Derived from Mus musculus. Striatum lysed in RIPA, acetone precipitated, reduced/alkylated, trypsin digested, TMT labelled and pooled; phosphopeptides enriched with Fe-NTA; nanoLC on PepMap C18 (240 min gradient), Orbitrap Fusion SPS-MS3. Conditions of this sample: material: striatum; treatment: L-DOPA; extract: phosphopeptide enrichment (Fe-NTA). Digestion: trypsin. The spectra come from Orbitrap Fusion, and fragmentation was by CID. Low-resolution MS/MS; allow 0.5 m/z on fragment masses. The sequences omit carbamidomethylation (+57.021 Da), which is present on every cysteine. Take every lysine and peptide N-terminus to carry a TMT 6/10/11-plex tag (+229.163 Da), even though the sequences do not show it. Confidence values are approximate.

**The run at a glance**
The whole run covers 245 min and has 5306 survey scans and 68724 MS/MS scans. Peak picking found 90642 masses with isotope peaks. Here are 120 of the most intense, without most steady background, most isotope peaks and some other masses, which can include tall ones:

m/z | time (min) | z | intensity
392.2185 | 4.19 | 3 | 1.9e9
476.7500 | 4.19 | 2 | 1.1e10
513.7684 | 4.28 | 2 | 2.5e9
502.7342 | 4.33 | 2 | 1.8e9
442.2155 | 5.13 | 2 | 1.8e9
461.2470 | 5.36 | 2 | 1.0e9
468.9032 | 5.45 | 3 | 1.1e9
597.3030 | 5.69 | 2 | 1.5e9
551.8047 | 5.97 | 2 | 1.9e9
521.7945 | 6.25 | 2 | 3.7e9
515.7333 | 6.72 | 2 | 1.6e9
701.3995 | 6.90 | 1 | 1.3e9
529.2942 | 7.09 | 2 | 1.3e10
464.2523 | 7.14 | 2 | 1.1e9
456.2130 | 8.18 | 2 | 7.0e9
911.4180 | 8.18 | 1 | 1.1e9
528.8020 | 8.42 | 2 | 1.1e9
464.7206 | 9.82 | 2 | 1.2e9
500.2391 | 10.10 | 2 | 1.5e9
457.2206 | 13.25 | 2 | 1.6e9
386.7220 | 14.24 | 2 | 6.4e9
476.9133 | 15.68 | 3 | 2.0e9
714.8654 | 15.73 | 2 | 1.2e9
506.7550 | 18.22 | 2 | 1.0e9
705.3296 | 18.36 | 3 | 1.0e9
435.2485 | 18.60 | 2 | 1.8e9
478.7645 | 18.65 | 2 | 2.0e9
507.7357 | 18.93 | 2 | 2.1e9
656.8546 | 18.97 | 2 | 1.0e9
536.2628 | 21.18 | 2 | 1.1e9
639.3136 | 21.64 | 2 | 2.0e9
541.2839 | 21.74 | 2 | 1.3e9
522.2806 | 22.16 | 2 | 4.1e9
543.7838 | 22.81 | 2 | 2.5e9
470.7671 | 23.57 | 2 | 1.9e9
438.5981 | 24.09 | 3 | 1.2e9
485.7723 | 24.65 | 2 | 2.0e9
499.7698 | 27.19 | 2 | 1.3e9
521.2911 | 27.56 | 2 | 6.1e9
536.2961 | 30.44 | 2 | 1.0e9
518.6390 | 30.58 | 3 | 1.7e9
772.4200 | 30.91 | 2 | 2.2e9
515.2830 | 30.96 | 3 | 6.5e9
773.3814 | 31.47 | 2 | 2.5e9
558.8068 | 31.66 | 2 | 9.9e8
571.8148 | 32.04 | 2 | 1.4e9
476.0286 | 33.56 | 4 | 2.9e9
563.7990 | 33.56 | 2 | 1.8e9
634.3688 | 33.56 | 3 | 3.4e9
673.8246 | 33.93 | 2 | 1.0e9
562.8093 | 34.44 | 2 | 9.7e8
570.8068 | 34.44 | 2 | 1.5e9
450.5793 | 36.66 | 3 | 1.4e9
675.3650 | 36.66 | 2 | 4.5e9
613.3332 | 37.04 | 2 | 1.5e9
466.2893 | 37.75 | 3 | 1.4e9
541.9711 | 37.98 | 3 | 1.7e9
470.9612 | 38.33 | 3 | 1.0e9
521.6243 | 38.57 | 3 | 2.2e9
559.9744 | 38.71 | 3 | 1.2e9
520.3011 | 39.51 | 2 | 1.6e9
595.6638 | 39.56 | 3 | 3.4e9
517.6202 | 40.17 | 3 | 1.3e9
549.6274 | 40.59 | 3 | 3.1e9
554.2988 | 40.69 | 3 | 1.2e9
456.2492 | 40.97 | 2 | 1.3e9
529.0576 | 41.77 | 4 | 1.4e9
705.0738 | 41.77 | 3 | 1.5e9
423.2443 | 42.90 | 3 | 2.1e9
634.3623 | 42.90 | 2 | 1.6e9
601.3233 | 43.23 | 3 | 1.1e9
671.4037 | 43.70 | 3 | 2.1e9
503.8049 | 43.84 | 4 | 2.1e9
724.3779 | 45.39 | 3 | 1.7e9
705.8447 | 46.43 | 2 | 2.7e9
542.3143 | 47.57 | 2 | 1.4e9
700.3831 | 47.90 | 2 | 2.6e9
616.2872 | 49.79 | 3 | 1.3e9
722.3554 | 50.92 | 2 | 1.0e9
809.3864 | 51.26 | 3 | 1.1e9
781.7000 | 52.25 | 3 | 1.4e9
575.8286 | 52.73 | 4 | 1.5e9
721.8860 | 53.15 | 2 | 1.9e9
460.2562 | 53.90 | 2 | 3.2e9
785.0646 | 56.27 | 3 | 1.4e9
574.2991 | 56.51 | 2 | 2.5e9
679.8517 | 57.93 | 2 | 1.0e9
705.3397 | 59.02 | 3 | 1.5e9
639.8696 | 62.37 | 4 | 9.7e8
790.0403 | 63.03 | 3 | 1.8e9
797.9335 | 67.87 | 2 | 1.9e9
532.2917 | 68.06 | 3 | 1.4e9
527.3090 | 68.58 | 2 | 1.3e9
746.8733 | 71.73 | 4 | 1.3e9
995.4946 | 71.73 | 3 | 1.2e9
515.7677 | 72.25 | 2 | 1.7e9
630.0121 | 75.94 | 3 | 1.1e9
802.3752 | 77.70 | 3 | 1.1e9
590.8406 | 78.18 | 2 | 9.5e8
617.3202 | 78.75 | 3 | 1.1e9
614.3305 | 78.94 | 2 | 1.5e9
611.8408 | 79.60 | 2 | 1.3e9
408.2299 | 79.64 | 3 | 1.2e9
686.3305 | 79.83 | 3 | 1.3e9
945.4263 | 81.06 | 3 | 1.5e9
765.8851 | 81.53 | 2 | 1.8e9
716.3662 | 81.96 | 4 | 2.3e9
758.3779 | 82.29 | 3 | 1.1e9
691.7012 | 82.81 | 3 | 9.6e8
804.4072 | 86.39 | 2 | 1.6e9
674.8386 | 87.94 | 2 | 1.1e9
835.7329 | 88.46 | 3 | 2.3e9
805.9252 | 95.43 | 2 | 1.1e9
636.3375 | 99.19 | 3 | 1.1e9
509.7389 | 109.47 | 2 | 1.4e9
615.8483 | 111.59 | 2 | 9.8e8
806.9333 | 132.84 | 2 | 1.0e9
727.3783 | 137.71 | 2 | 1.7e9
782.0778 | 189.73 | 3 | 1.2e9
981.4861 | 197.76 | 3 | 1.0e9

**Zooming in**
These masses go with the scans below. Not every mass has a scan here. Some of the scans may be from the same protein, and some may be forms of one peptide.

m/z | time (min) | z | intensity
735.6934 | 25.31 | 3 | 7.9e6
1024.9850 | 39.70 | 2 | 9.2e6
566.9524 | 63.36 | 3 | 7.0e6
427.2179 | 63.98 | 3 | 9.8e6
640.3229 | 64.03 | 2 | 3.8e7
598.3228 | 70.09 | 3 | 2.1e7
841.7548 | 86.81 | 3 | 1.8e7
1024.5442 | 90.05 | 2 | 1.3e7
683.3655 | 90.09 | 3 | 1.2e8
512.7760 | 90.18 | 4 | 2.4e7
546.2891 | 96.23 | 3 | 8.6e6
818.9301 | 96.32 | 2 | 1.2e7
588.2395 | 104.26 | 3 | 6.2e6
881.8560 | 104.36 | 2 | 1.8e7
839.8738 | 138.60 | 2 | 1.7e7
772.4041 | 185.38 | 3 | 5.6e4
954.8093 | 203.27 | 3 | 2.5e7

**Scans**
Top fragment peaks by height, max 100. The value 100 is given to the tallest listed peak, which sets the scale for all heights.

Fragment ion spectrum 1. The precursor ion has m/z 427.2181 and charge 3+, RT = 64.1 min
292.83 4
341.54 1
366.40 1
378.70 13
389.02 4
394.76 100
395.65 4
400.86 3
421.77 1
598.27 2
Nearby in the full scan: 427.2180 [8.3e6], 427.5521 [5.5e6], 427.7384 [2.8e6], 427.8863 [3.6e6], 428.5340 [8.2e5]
Likeliest peptide: RES(+79.97)FLYR
Reliability: 90%
Also possible: none
Source protein: 3',5'-cyclic-AMP phosphodiesterase 4A (Pde4a, O89084) (or a close relative)
Peak assignments:
b3-H3PO4++: 292.83
precursor-H3PO4+++: 394.76
y4+: 598.27

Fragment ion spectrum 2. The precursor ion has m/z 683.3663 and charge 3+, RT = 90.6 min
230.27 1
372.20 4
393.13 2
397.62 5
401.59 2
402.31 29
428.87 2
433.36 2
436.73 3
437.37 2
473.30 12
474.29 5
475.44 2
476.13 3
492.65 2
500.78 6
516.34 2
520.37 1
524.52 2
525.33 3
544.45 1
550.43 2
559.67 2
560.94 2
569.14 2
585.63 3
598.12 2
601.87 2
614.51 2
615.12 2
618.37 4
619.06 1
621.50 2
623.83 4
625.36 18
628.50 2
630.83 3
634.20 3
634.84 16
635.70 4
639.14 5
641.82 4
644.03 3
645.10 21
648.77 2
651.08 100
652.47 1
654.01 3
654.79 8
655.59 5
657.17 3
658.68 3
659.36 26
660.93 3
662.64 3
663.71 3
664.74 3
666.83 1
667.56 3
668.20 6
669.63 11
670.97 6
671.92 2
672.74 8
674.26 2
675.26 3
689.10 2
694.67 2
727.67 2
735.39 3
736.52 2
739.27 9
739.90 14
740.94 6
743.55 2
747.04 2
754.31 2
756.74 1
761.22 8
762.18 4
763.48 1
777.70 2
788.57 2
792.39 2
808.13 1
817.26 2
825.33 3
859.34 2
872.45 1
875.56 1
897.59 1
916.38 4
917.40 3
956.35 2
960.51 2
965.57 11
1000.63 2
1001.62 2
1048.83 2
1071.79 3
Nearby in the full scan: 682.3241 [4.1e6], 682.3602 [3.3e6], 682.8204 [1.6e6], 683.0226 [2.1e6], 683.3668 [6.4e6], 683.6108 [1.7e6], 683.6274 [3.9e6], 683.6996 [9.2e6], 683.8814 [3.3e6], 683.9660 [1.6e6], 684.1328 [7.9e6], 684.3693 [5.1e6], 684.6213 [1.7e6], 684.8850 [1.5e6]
Likeliest peptide: RLEDEQPPTLS(+79.97)PK
Reliability: 90%
Also possible: none
Source protein: Calcium-activated potassium channel subunit alpha-1 (Kcnma1, Q08460)
Peak assignments:
y2+: 473.30
y2+ isotope: 474.29
b6++: 500.78
b3+: 628.50
precursor-H3PO4+++: 651.08
y4-H2O+: 735.39
b11-H3PO4++: 739.27
b6+: 1000.63

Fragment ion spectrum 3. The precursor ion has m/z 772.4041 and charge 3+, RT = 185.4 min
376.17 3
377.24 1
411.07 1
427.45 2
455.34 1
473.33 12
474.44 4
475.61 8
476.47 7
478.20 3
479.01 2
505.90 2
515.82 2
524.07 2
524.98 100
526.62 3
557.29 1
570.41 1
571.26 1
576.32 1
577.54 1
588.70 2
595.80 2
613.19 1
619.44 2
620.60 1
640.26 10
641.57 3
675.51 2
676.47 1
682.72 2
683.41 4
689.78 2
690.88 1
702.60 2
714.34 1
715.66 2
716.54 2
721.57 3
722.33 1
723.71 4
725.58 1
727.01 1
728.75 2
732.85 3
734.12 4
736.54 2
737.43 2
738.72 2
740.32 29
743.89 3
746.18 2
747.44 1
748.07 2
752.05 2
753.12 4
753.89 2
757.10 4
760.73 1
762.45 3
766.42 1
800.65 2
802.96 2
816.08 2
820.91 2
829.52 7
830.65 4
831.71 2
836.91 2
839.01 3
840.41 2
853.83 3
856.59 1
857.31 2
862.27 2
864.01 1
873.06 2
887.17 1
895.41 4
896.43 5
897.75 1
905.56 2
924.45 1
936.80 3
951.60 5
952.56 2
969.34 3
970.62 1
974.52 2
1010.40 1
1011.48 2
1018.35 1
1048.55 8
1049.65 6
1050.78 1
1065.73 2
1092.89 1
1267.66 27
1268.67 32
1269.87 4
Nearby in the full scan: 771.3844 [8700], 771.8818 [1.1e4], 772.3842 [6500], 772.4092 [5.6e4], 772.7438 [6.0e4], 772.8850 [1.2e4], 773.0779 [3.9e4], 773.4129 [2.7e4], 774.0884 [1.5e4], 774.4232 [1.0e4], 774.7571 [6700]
Likeliest peptide: LIYFEDEQPPTLS(+79.97)PK
Reliability: 98%
Also possible: none
Source protein: a variant or close relative of Calcium-activated potassium channel subunit alpha-1 (Kcnma1, Q08460)
Peak assignments:
y1+: 376.17
y2+: 473.33
y2+ isotope: 474.44
y7-H3PO4++: 475.61
y7++: 524.98
b3+: 619.44
b3+ isotope: 620.60
y3+: 640.26
b13-H3PO4++: 873.06
b5+: 895.41
y6+: 951.60
y6+ isotope: 952.56
y7+: 1048.55
y7+ isotope: 1049.65
b8+: 1267.66

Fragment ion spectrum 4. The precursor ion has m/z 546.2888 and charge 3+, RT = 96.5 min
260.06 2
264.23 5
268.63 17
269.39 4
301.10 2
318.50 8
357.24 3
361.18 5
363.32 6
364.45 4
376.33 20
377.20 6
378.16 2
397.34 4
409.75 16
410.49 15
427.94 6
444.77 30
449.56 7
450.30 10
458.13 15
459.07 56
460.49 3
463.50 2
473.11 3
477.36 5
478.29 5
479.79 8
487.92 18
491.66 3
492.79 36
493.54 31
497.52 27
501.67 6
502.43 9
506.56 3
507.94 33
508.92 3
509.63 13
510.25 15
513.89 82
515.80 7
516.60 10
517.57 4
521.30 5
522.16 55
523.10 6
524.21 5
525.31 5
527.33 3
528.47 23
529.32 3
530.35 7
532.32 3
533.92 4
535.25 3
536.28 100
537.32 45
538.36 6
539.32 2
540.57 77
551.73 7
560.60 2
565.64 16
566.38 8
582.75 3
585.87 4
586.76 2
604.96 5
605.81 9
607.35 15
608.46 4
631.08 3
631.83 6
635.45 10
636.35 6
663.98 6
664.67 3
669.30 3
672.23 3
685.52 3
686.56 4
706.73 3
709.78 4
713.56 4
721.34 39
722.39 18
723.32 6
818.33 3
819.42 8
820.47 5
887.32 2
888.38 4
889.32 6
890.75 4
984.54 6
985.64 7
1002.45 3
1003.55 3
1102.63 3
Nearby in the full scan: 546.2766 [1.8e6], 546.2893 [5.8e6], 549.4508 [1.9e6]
Likeliest peptide: S(+79.97)PLGGPPSVCK
Reliability: 99%
Also possible: none
Source protein: 3',5'-cyclic-AMP phosphodiesterase 4A (Pde4a, O89084)
Peak assignments:
y2++: 268.63
y3++: 318.50
y1+: 376.33
y1+ isotope: 377.20
y5++: 410.49
b7++: 458.13
y6++: 459.07
b8-H2O++: 492.79
b9-H3PO4++: 502.43
precursor-H3PO4+++: 513.89
y8++: 515.80
y2+: 536.28
y2+ isotope: 537.32
precursor-H2O+++: 540.57
b4-H3PO4+: 566.38
b3+: 607.35
b3+ isotope: 608.46
y3+: 635.45
b5+: 721.34
y4+: 722.39
y4+ isotope: 723.32
b6+: 818.33
y5+: 819.42
y5+ isotope: 820.47
b8+: 1002.45
b9-H3PO4+: 1003.55

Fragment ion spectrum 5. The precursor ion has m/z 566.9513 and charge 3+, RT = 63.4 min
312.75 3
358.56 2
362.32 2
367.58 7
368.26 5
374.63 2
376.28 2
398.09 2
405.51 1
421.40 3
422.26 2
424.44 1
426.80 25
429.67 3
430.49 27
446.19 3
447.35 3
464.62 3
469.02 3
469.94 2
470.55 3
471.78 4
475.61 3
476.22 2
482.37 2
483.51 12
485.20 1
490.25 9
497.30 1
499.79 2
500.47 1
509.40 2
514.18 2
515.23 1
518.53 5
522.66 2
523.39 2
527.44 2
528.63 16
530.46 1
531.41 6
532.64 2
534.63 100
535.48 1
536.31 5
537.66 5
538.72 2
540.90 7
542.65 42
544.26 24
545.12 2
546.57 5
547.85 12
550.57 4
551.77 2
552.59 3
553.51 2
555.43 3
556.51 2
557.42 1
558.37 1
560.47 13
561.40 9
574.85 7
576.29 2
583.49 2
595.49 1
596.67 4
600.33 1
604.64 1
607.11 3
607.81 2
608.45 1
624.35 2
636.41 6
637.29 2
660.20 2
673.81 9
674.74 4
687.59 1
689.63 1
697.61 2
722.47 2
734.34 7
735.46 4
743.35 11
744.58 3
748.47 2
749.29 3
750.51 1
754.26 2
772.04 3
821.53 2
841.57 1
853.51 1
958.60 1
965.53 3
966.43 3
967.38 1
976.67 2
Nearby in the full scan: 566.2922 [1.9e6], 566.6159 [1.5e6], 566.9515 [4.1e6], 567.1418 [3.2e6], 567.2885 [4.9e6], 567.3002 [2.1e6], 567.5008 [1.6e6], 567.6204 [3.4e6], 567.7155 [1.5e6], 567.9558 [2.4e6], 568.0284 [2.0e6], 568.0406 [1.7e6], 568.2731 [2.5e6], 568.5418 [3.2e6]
Likeliest peptide: QHEVEIPSPT(+79.97)PR
Reliability: 55%
Also possible: QHEVEIPS(+79.97)PTPR (45%)
Source protein: 3',5'-cyclic-AMP phosphodiesterase 4A (Pde4a, O89084)
Peak assignments (top candidate):
b5++: 426.80
b6++: 483.51
precursor-H3PO4+++: 534.63
y6-H3PO4+: 636.41
y6+: 734.34
y6+ isotope: 735.46
b6+: 965.53

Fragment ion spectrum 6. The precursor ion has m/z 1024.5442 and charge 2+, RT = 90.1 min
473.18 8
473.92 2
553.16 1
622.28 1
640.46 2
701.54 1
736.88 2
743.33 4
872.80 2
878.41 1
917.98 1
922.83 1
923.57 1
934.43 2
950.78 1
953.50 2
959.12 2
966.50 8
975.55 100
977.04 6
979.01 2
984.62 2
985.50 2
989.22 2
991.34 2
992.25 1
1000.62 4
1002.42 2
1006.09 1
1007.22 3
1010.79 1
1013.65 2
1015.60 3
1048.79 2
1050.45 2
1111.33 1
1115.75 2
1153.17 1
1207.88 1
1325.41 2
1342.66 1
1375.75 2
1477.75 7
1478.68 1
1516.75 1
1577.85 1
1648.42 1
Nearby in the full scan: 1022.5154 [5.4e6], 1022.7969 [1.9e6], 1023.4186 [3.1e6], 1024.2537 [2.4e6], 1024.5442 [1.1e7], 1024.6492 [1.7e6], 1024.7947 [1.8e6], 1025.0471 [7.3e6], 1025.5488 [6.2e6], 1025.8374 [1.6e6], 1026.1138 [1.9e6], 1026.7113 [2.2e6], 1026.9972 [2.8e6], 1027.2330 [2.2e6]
Likeliest peptide: RLEDEQPPTLS(+79.97)PK
Reliability: 85%
Also possible: none
Source protein: Calcium-activated potassium channel subunit alpha-1 (Kcnma1, Q08460)
Peak assignments:
y2+: 473.18
b4+: 743.33
y6-NH3+: 934.43
precursor-H3PO4++: 975.55
b6+: 1000.62
precursor-H2O++: 1015.60
b11-H3PO4+: 1477.75
b11-H3PO4+ isotope: 1478.68

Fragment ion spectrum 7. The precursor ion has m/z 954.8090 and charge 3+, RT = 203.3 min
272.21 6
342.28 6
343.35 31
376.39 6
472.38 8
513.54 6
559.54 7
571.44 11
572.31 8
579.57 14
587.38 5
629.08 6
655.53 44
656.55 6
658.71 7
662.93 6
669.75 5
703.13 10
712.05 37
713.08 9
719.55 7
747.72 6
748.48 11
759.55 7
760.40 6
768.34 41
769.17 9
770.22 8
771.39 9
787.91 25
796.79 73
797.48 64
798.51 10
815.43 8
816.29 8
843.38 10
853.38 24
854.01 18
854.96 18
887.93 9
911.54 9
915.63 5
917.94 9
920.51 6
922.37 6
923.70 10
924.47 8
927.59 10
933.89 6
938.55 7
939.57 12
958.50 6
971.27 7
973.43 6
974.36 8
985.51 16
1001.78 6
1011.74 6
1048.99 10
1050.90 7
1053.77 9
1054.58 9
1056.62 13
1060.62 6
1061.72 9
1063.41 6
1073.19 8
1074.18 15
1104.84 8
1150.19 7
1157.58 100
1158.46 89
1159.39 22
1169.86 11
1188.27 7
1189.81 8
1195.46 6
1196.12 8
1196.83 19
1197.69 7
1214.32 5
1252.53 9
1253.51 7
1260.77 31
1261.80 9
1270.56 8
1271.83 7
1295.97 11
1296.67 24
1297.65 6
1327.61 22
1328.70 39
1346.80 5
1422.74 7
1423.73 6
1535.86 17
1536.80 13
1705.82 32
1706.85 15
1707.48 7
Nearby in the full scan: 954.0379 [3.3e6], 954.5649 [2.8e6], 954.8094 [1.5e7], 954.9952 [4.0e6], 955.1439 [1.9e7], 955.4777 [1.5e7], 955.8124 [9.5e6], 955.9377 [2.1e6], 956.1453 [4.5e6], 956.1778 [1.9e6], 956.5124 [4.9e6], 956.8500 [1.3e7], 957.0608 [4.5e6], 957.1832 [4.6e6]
Likeliest peptide: TLS(+79.97)PSEEAQGLLGLPSMAAEVEAPR
Reliability: 80%
Also possible: TLSPS(+79.97)EEAQGLLGLPSMAAEVEAPR (10%); T(+79.97)LSPSEEAQGLLGLPSMAAEVEAPR (5%)
Source protein: 3',5'-cyclic-AMP phosphodiesterase 4A (Pde4a, O89084)
Peak assignments (top candidate):
y2+: 272.21
y3+: 343.35
y4+: 472.38
y5+: 571.44
y11++: 579.57
b10++ or y13-H2O++: 655.53
b11++ or y14-H2O++: 712.05
b12-H3PO4++: 719.55
b12-H2O++: 759.55
b12++: 768.34
y7+: 771.39
b13-H2O++: 787.91
b13++: 796.79
b14++ or b15-H3PO4++: 853.38
y9+: 973.43
y10+: 1060.62
b19-H2O++: 1073.19
y11+: 1157.58
y11+ isotope: 1158.46
b21++: 1196.12
b9+: 1252.53
b9+ isotope: 1253.51
b22++: 1260.77
y12+: 1270.56
b24-H3PO4++ or b23++: 1295.97
y13+: 1327.61
b12+: 1535.86
b12+ isotope: 1536.80
b14+: 1705.82
b14+ isotope: 1706.85

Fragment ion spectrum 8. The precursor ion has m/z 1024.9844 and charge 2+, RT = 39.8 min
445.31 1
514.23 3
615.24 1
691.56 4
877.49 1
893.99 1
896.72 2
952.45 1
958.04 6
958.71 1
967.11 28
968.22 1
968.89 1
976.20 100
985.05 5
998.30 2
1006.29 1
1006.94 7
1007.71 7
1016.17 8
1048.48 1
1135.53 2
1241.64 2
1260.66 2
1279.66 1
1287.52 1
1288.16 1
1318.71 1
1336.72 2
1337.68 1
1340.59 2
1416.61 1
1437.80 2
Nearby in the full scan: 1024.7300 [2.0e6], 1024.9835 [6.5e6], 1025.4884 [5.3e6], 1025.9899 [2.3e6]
Likeliest peptide: TNS(+79.97)TGGSSGNSVGGGSGK
Reliability: 70%
Also possible: T(+79.97)NSTGGSSGNSVGGGSGK (10%); TNST(+79.97)GGSSGNSVGGGSGK (5%)
Source protein: ELKS/Rab6-interacting/CAST family member 1 (Erc1, Q99MI1)
Peak assignments (top candidate):
b3-H3PO4+: 514.23
b4-H3PO4+: 615.24
y6+: 691.56
precursor-H3PO4++: 976.20
precursor-H2O++: 1016.17
b12-H3PO4+: 1260.66
y15+: 1437.80

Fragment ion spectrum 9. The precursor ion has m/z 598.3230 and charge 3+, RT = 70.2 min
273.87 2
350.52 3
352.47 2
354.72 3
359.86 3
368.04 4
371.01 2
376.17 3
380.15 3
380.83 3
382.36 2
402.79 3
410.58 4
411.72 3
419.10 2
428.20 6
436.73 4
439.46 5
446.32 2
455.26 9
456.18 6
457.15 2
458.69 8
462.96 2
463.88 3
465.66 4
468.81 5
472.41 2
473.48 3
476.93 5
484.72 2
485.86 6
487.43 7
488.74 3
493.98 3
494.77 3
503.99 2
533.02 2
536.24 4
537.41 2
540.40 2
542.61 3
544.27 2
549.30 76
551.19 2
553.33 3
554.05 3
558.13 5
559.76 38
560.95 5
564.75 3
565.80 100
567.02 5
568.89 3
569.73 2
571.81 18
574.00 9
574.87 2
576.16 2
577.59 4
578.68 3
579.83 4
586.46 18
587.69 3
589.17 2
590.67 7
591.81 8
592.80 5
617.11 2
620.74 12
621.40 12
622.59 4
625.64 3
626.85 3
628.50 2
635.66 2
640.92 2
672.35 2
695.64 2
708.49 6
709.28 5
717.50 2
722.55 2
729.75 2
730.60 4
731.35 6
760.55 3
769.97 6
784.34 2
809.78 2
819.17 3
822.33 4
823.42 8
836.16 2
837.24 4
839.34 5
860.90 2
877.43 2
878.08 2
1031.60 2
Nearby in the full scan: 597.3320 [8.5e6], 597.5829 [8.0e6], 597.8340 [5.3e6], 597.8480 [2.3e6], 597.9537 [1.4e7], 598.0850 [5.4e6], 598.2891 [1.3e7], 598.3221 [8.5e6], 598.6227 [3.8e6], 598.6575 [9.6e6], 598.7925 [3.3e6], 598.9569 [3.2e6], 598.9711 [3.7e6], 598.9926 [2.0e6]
Likeliest peptide: RS(+79.97)PLGGPPSVCK
Reliability: 85%
Also possible: RSPLGGPPS(+79.97)VCK (15%)
Source protein: 3',5'-cyclic-AMP phosphodiesterase 4A (Pde4a, O89084)
Peak assignments (top candidate):
b2-H3PO4+: 455.26
y6++: 458.69
b2+: 553.33
precursor-H3PO4+++: 565.80

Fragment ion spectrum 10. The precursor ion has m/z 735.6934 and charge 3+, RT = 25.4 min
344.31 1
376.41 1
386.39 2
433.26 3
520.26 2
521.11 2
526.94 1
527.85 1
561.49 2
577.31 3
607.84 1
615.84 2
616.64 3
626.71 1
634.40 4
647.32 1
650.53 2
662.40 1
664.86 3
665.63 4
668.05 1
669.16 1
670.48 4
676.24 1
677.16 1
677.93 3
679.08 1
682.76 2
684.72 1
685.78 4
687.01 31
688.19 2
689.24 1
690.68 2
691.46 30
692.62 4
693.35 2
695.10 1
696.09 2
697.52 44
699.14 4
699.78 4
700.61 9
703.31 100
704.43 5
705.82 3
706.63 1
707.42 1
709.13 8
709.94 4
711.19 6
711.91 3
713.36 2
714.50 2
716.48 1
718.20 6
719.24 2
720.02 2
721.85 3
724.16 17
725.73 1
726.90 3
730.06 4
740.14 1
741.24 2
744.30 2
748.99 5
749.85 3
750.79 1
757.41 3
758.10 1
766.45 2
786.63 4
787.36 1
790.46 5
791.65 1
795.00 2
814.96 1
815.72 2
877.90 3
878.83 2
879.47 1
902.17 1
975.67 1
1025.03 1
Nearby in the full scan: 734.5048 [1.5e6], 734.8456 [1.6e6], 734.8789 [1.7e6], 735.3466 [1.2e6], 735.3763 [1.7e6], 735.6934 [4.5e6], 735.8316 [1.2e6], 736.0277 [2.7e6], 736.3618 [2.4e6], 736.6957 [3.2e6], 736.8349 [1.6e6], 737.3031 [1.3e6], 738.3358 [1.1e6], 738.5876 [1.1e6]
Likeliest peptide: RTNSTGGS(+79.97)SGNSVGGGSGK
Reliability: 30%
Also possible: RTNST(+79.97)GGSSGNSVGGGSGK (25%); RTNS(+79.97)TGGSSGNSVGGGSGK (20%); RT(+79.97)NSTGGSSGNSVGGGSGK (10%)
Source protein: ELKS/Rab6-interacting/CAST family member 1 (Erc1, Q99MI1)
Peak assignments (top candidate):
y2+: 433.26
y4+: 577.31
y5+: 634.40
b11++: 664.86
b4-H2O+: 670.48
y6+: 691.46
y6+ isotope: 692.62
precursor-H3PO4+++: 703.31
b14++: 786.63
y7+: 790.46
y7+ isotope: 791.65

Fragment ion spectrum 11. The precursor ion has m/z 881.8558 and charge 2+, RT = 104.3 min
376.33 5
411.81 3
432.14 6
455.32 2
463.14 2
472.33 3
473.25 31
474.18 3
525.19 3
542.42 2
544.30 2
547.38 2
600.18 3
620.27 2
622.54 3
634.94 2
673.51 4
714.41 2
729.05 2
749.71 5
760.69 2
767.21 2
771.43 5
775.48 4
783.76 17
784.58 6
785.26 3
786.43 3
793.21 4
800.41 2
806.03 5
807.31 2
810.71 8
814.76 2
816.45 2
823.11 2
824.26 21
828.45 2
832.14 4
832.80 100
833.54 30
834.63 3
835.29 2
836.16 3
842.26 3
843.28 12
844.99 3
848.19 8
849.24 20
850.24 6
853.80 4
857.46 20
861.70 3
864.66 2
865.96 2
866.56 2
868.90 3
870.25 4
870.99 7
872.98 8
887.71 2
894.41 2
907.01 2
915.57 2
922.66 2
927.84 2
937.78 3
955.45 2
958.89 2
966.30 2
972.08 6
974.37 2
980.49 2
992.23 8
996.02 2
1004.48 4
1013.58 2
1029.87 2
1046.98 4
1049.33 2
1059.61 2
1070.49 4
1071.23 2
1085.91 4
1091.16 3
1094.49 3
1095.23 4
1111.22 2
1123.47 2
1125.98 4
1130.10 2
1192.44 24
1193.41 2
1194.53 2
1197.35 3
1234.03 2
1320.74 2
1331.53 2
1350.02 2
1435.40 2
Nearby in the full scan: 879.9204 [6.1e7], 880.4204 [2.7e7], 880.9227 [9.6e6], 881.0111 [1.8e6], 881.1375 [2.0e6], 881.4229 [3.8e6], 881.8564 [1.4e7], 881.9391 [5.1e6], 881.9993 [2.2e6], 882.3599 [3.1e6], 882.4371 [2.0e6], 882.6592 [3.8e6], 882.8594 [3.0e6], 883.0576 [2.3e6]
Likeliest peptide: SDS(+79.97)DYDMS(+79.97)PK
Reliability: 85%
Also possible: S(+79.97)DSDYDMS(+79.97)PK (10%)
Source protein: 3',5'-cyclic-AMP phosphodiesterase 4A (Pde4a, O89084)
Peak assignments (top candidate):
y1+: 376.33
b2+: 432.14
y2+: 473.25
y2+ isotope: 474.18
y6++: 525.19
y4+: 771.43
precursor-H3PO4++: 832.80
a5+: 849.24
precursor-H2O++: 872.98
b6-H3PO4+: 894.41
b6+: 992.23
b7+: 1123.47
b8-H3PO4+: 1192.44
b8-H3PO4+ isotope: 1193.41
y8+: 1331.53

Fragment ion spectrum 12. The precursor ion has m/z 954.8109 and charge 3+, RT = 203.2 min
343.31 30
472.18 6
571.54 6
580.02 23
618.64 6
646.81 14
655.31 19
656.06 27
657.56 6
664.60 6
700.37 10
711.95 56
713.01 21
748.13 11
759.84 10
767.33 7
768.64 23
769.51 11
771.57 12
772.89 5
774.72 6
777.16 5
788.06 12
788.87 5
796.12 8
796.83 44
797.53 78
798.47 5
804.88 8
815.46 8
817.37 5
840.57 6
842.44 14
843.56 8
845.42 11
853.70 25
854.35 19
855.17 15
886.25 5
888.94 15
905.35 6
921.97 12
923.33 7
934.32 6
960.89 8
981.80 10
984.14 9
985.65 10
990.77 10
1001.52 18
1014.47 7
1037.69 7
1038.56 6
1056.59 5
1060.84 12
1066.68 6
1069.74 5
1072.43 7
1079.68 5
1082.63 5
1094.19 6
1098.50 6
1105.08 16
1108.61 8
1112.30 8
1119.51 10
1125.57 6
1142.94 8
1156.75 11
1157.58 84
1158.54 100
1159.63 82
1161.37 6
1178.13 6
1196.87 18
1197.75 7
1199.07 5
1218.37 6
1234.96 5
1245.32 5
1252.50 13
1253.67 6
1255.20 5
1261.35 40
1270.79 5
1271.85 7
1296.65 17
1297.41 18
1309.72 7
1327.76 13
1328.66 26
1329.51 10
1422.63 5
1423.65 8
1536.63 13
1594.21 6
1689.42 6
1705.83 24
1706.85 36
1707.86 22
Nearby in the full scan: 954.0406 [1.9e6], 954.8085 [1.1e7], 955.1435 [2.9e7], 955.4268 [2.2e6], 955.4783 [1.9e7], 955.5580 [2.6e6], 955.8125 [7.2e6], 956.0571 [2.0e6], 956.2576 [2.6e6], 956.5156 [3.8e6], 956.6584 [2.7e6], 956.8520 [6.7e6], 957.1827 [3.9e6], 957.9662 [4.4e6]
Likeliest peptide: TLS(+79.97)PSEEAQGLLGLPSMAAEVEAPR
Reliability: 70%
Also possible: TLSPS(+79.97)EEAQGLLGLPSMAAEVEAPR (25%); T(+79.97)LSPSEEAQGLLGLPSMAAEVEAPR (5%)
Source protein: 3',5'-cyclic-AMP phosphodiesterase 4A (Pde4a, O89084)
Peak assignments (top candidate):
y3+: 343.31
y4+: 472.18
y13-H2O++ or b10++: 655.31
y13++: 664.60
y6+: 700.37
b11++ or y14-H2O++: 711.95
b13-H3PO4++: 748.13
b12++ or y15-H2O++: 768.64
y7+: 771.57
b13-H2O++: 788.06
b13++: 796.83
y8+: 842.44
y8+ isotope: 843.56
b14++: 853.70
b18-H2O++: 1037.69
y11+: 1157.58
y23-H3PO4++: 1161.37
b9+: 1252.50
y12+: 1270.79
y13+: 1327.76
b11+: 1422.63
b14+: 1705.83

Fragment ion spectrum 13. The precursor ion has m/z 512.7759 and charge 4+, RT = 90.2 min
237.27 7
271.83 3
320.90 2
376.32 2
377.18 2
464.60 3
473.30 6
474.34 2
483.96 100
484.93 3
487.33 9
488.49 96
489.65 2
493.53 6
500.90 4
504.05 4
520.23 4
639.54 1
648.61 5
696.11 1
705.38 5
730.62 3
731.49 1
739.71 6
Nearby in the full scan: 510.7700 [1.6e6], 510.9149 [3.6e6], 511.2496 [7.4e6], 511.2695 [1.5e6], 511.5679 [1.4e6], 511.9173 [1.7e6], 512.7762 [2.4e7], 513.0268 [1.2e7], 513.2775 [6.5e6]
Likeliest peptide: RLEDEQPPTLS(+79.97)PK
Reliability: 90%
Also possible: none
Source protein: Calcium-activated potassium channel subunit alpha-1 (Kcnma1, Q08460)
Peak assignments:
y2++: 237.27
y3-H3PO4++: 271.83
y1+: 376.32
y4++: 377.18
y2+: 473.30
y2+ isotope: 474.34
precursor-H3PO4++++: 488.49
b6++: 500.90
b9++: 648.61
b11-H3PO4++: 739.71

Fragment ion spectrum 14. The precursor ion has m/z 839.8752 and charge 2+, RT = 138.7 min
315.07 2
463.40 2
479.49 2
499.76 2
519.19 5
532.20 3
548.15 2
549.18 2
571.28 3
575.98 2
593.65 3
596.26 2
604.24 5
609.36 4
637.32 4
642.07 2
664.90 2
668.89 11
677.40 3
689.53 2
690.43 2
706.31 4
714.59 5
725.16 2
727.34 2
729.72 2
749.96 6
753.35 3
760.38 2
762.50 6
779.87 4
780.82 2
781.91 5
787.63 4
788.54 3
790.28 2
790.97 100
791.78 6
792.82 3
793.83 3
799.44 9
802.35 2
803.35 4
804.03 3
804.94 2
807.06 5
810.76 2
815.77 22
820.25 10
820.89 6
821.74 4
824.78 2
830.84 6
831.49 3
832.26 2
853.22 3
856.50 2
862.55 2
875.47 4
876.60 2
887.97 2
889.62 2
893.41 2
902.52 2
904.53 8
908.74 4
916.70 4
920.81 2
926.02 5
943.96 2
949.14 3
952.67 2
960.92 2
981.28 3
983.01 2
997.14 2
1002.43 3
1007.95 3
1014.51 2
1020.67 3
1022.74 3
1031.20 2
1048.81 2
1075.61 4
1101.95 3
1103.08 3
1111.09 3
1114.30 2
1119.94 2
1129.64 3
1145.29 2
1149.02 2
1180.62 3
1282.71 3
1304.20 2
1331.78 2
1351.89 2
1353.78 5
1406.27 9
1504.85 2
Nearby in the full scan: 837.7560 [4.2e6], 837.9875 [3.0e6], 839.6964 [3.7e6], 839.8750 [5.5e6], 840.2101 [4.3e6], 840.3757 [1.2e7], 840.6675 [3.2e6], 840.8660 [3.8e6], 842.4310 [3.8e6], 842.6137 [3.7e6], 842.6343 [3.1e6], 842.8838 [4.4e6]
Likeliest peptide: S(+79.97)YEDLTELEDR
Reliability: 50%
Also possible: none
Source protein: Vacuolar fusion protein MON1 homolog A (Mon1a, Q6PDG8), if the peptide is right
Peak assignments:
b4-H3PO4+: 706.31
y6+: 762.50
precursor-H3PO4++: 790.97
y7+: 875.47
y7+ isotope: 876.60
y10+: 1282.71

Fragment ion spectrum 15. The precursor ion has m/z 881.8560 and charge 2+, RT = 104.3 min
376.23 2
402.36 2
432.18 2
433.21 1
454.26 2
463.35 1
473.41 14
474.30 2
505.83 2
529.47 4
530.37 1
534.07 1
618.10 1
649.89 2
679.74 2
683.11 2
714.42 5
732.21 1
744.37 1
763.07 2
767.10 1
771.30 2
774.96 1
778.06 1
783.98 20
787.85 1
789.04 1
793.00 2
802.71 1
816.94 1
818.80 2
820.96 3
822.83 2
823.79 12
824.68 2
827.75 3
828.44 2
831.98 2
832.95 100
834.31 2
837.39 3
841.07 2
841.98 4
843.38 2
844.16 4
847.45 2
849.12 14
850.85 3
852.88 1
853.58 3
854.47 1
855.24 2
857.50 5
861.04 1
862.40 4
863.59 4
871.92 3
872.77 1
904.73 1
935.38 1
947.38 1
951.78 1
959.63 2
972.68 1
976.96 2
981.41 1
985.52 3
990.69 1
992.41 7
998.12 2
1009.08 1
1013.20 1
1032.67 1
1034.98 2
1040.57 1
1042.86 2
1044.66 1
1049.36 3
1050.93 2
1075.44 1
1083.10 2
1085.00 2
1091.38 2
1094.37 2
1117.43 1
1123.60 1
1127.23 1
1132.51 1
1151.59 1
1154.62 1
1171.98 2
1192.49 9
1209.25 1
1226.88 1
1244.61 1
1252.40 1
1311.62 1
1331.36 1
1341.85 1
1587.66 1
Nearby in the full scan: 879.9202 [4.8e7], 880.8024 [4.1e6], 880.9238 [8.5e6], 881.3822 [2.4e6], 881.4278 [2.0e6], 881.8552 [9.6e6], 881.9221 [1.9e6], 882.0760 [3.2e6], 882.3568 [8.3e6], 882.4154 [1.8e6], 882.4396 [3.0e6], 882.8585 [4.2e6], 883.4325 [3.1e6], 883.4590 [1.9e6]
Same precursor as scan 11 and at about the same time. The peaks in common include scan 11's b6+, y1+, y2+ and y4+.
Likeliest peptide: SDS(+79.97)DYDMS(+79.97)PK
Reliability: 75%
Also possible: S(+79.97)DSDYDMS(+79.97)PK (15%); SDSDY(+79.97)DMS(+79.97)PK (10%)
Source protein: 3',5'-cyclic-AMP phosphodiesterase 4A (Pde4a, O89084)
Peak assignments (top candidate):
y1+: 376.23
y2+: 473.41
y2+ isotope: 474.30
b4+: 714.42
y4+: 771.30
precursor-H3PO4++: 832.95
b6+: 992.41
y6+: 1049.36
b8-H3PO4+: 1192.49

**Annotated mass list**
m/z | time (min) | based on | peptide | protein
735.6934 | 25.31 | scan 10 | RTNSTGGS(+79.97)SGNSVGGGSGK (site uncertain) | Erc1
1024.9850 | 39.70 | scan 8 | TNS(+79.97)TGGSSGNSVGGGSGK (site uncertain) | Erc1
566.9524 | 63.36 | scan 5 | QHEVEIPSPT(+79.97)PR (site uncertain) | Pde4a
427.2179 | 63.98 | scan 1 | RES(+79.97)FLYR | Pde4a (or a close relative)
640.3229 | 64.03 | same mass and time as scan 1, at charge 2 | RES(+79.97)FLYR | Pde4a (or a close relative)
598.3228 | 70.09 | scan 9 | RS(+79.97)PLGGPPSVCK (site uncertain) | Pde4a
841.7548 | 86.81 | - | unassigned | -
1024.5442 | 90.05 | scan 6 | RLEDEQPPTLS(+79.97)PK | Kcnma1
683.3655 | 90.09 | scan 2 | RLEDEQPPTLS(+79.97)PK | Kcnma1
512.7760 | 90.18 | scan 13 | RLEDEQPPTLS(+79.97)PK | Kcnma1
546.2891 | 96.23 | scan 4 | S(+79.97)PLGGPPSVCK | Pde4a
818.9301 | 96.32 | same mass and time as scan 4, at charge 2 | S(+79.97)PLGGPPSVCK | Pde4a
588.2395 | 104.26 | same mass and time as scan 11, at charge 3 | SDS(+79.97)DYDMS(+79.97)PK (site uncertain) | Pde4a
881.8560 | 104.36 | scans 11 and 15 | SDS(+79.97)DYDMS(+79.97)PK (site uncertain) | Pde4a
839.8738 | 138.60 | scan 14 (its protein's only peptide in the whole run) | S(+79.97)YEDLTELEDR (uncertain) | Mon1a, if the peptide is right (rests on one peptide)
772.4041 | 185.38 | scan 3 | LIYFEDEQPPTLS(+79.97)PK | a variant or close relative of Kcnma1
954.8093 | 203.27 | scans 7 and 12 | TLS(+79.97)PSEEAQGLLGLPSMAAEVEAPR (site uncertain) | Pde4a

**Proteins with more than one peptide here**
- Scans 1, 4, 5, 7, 9, 11, 12 and 15: 6 peptides of 3',5'-cyclic-AMP phosphodiesterase 4A (Pde4a, O89084). These scans cover residues 138-154, 203-214, 290-301 and 784-808 of its 844 residues. 1 of the peptides could also come from a close relative.
- Scans 2, 3, 6 and 13: 2 peptides of Calcium-activated potassium channel subunit alpha-1 (Kcnma1, Q08460) or of its close relatives.
- Scans 8 and 10: 2 peptides of ELKS/Rab6-interacting/CAST family member 1 (Erc1, Q99MI1). These scans cover residues 34-52 of its 1120 residues.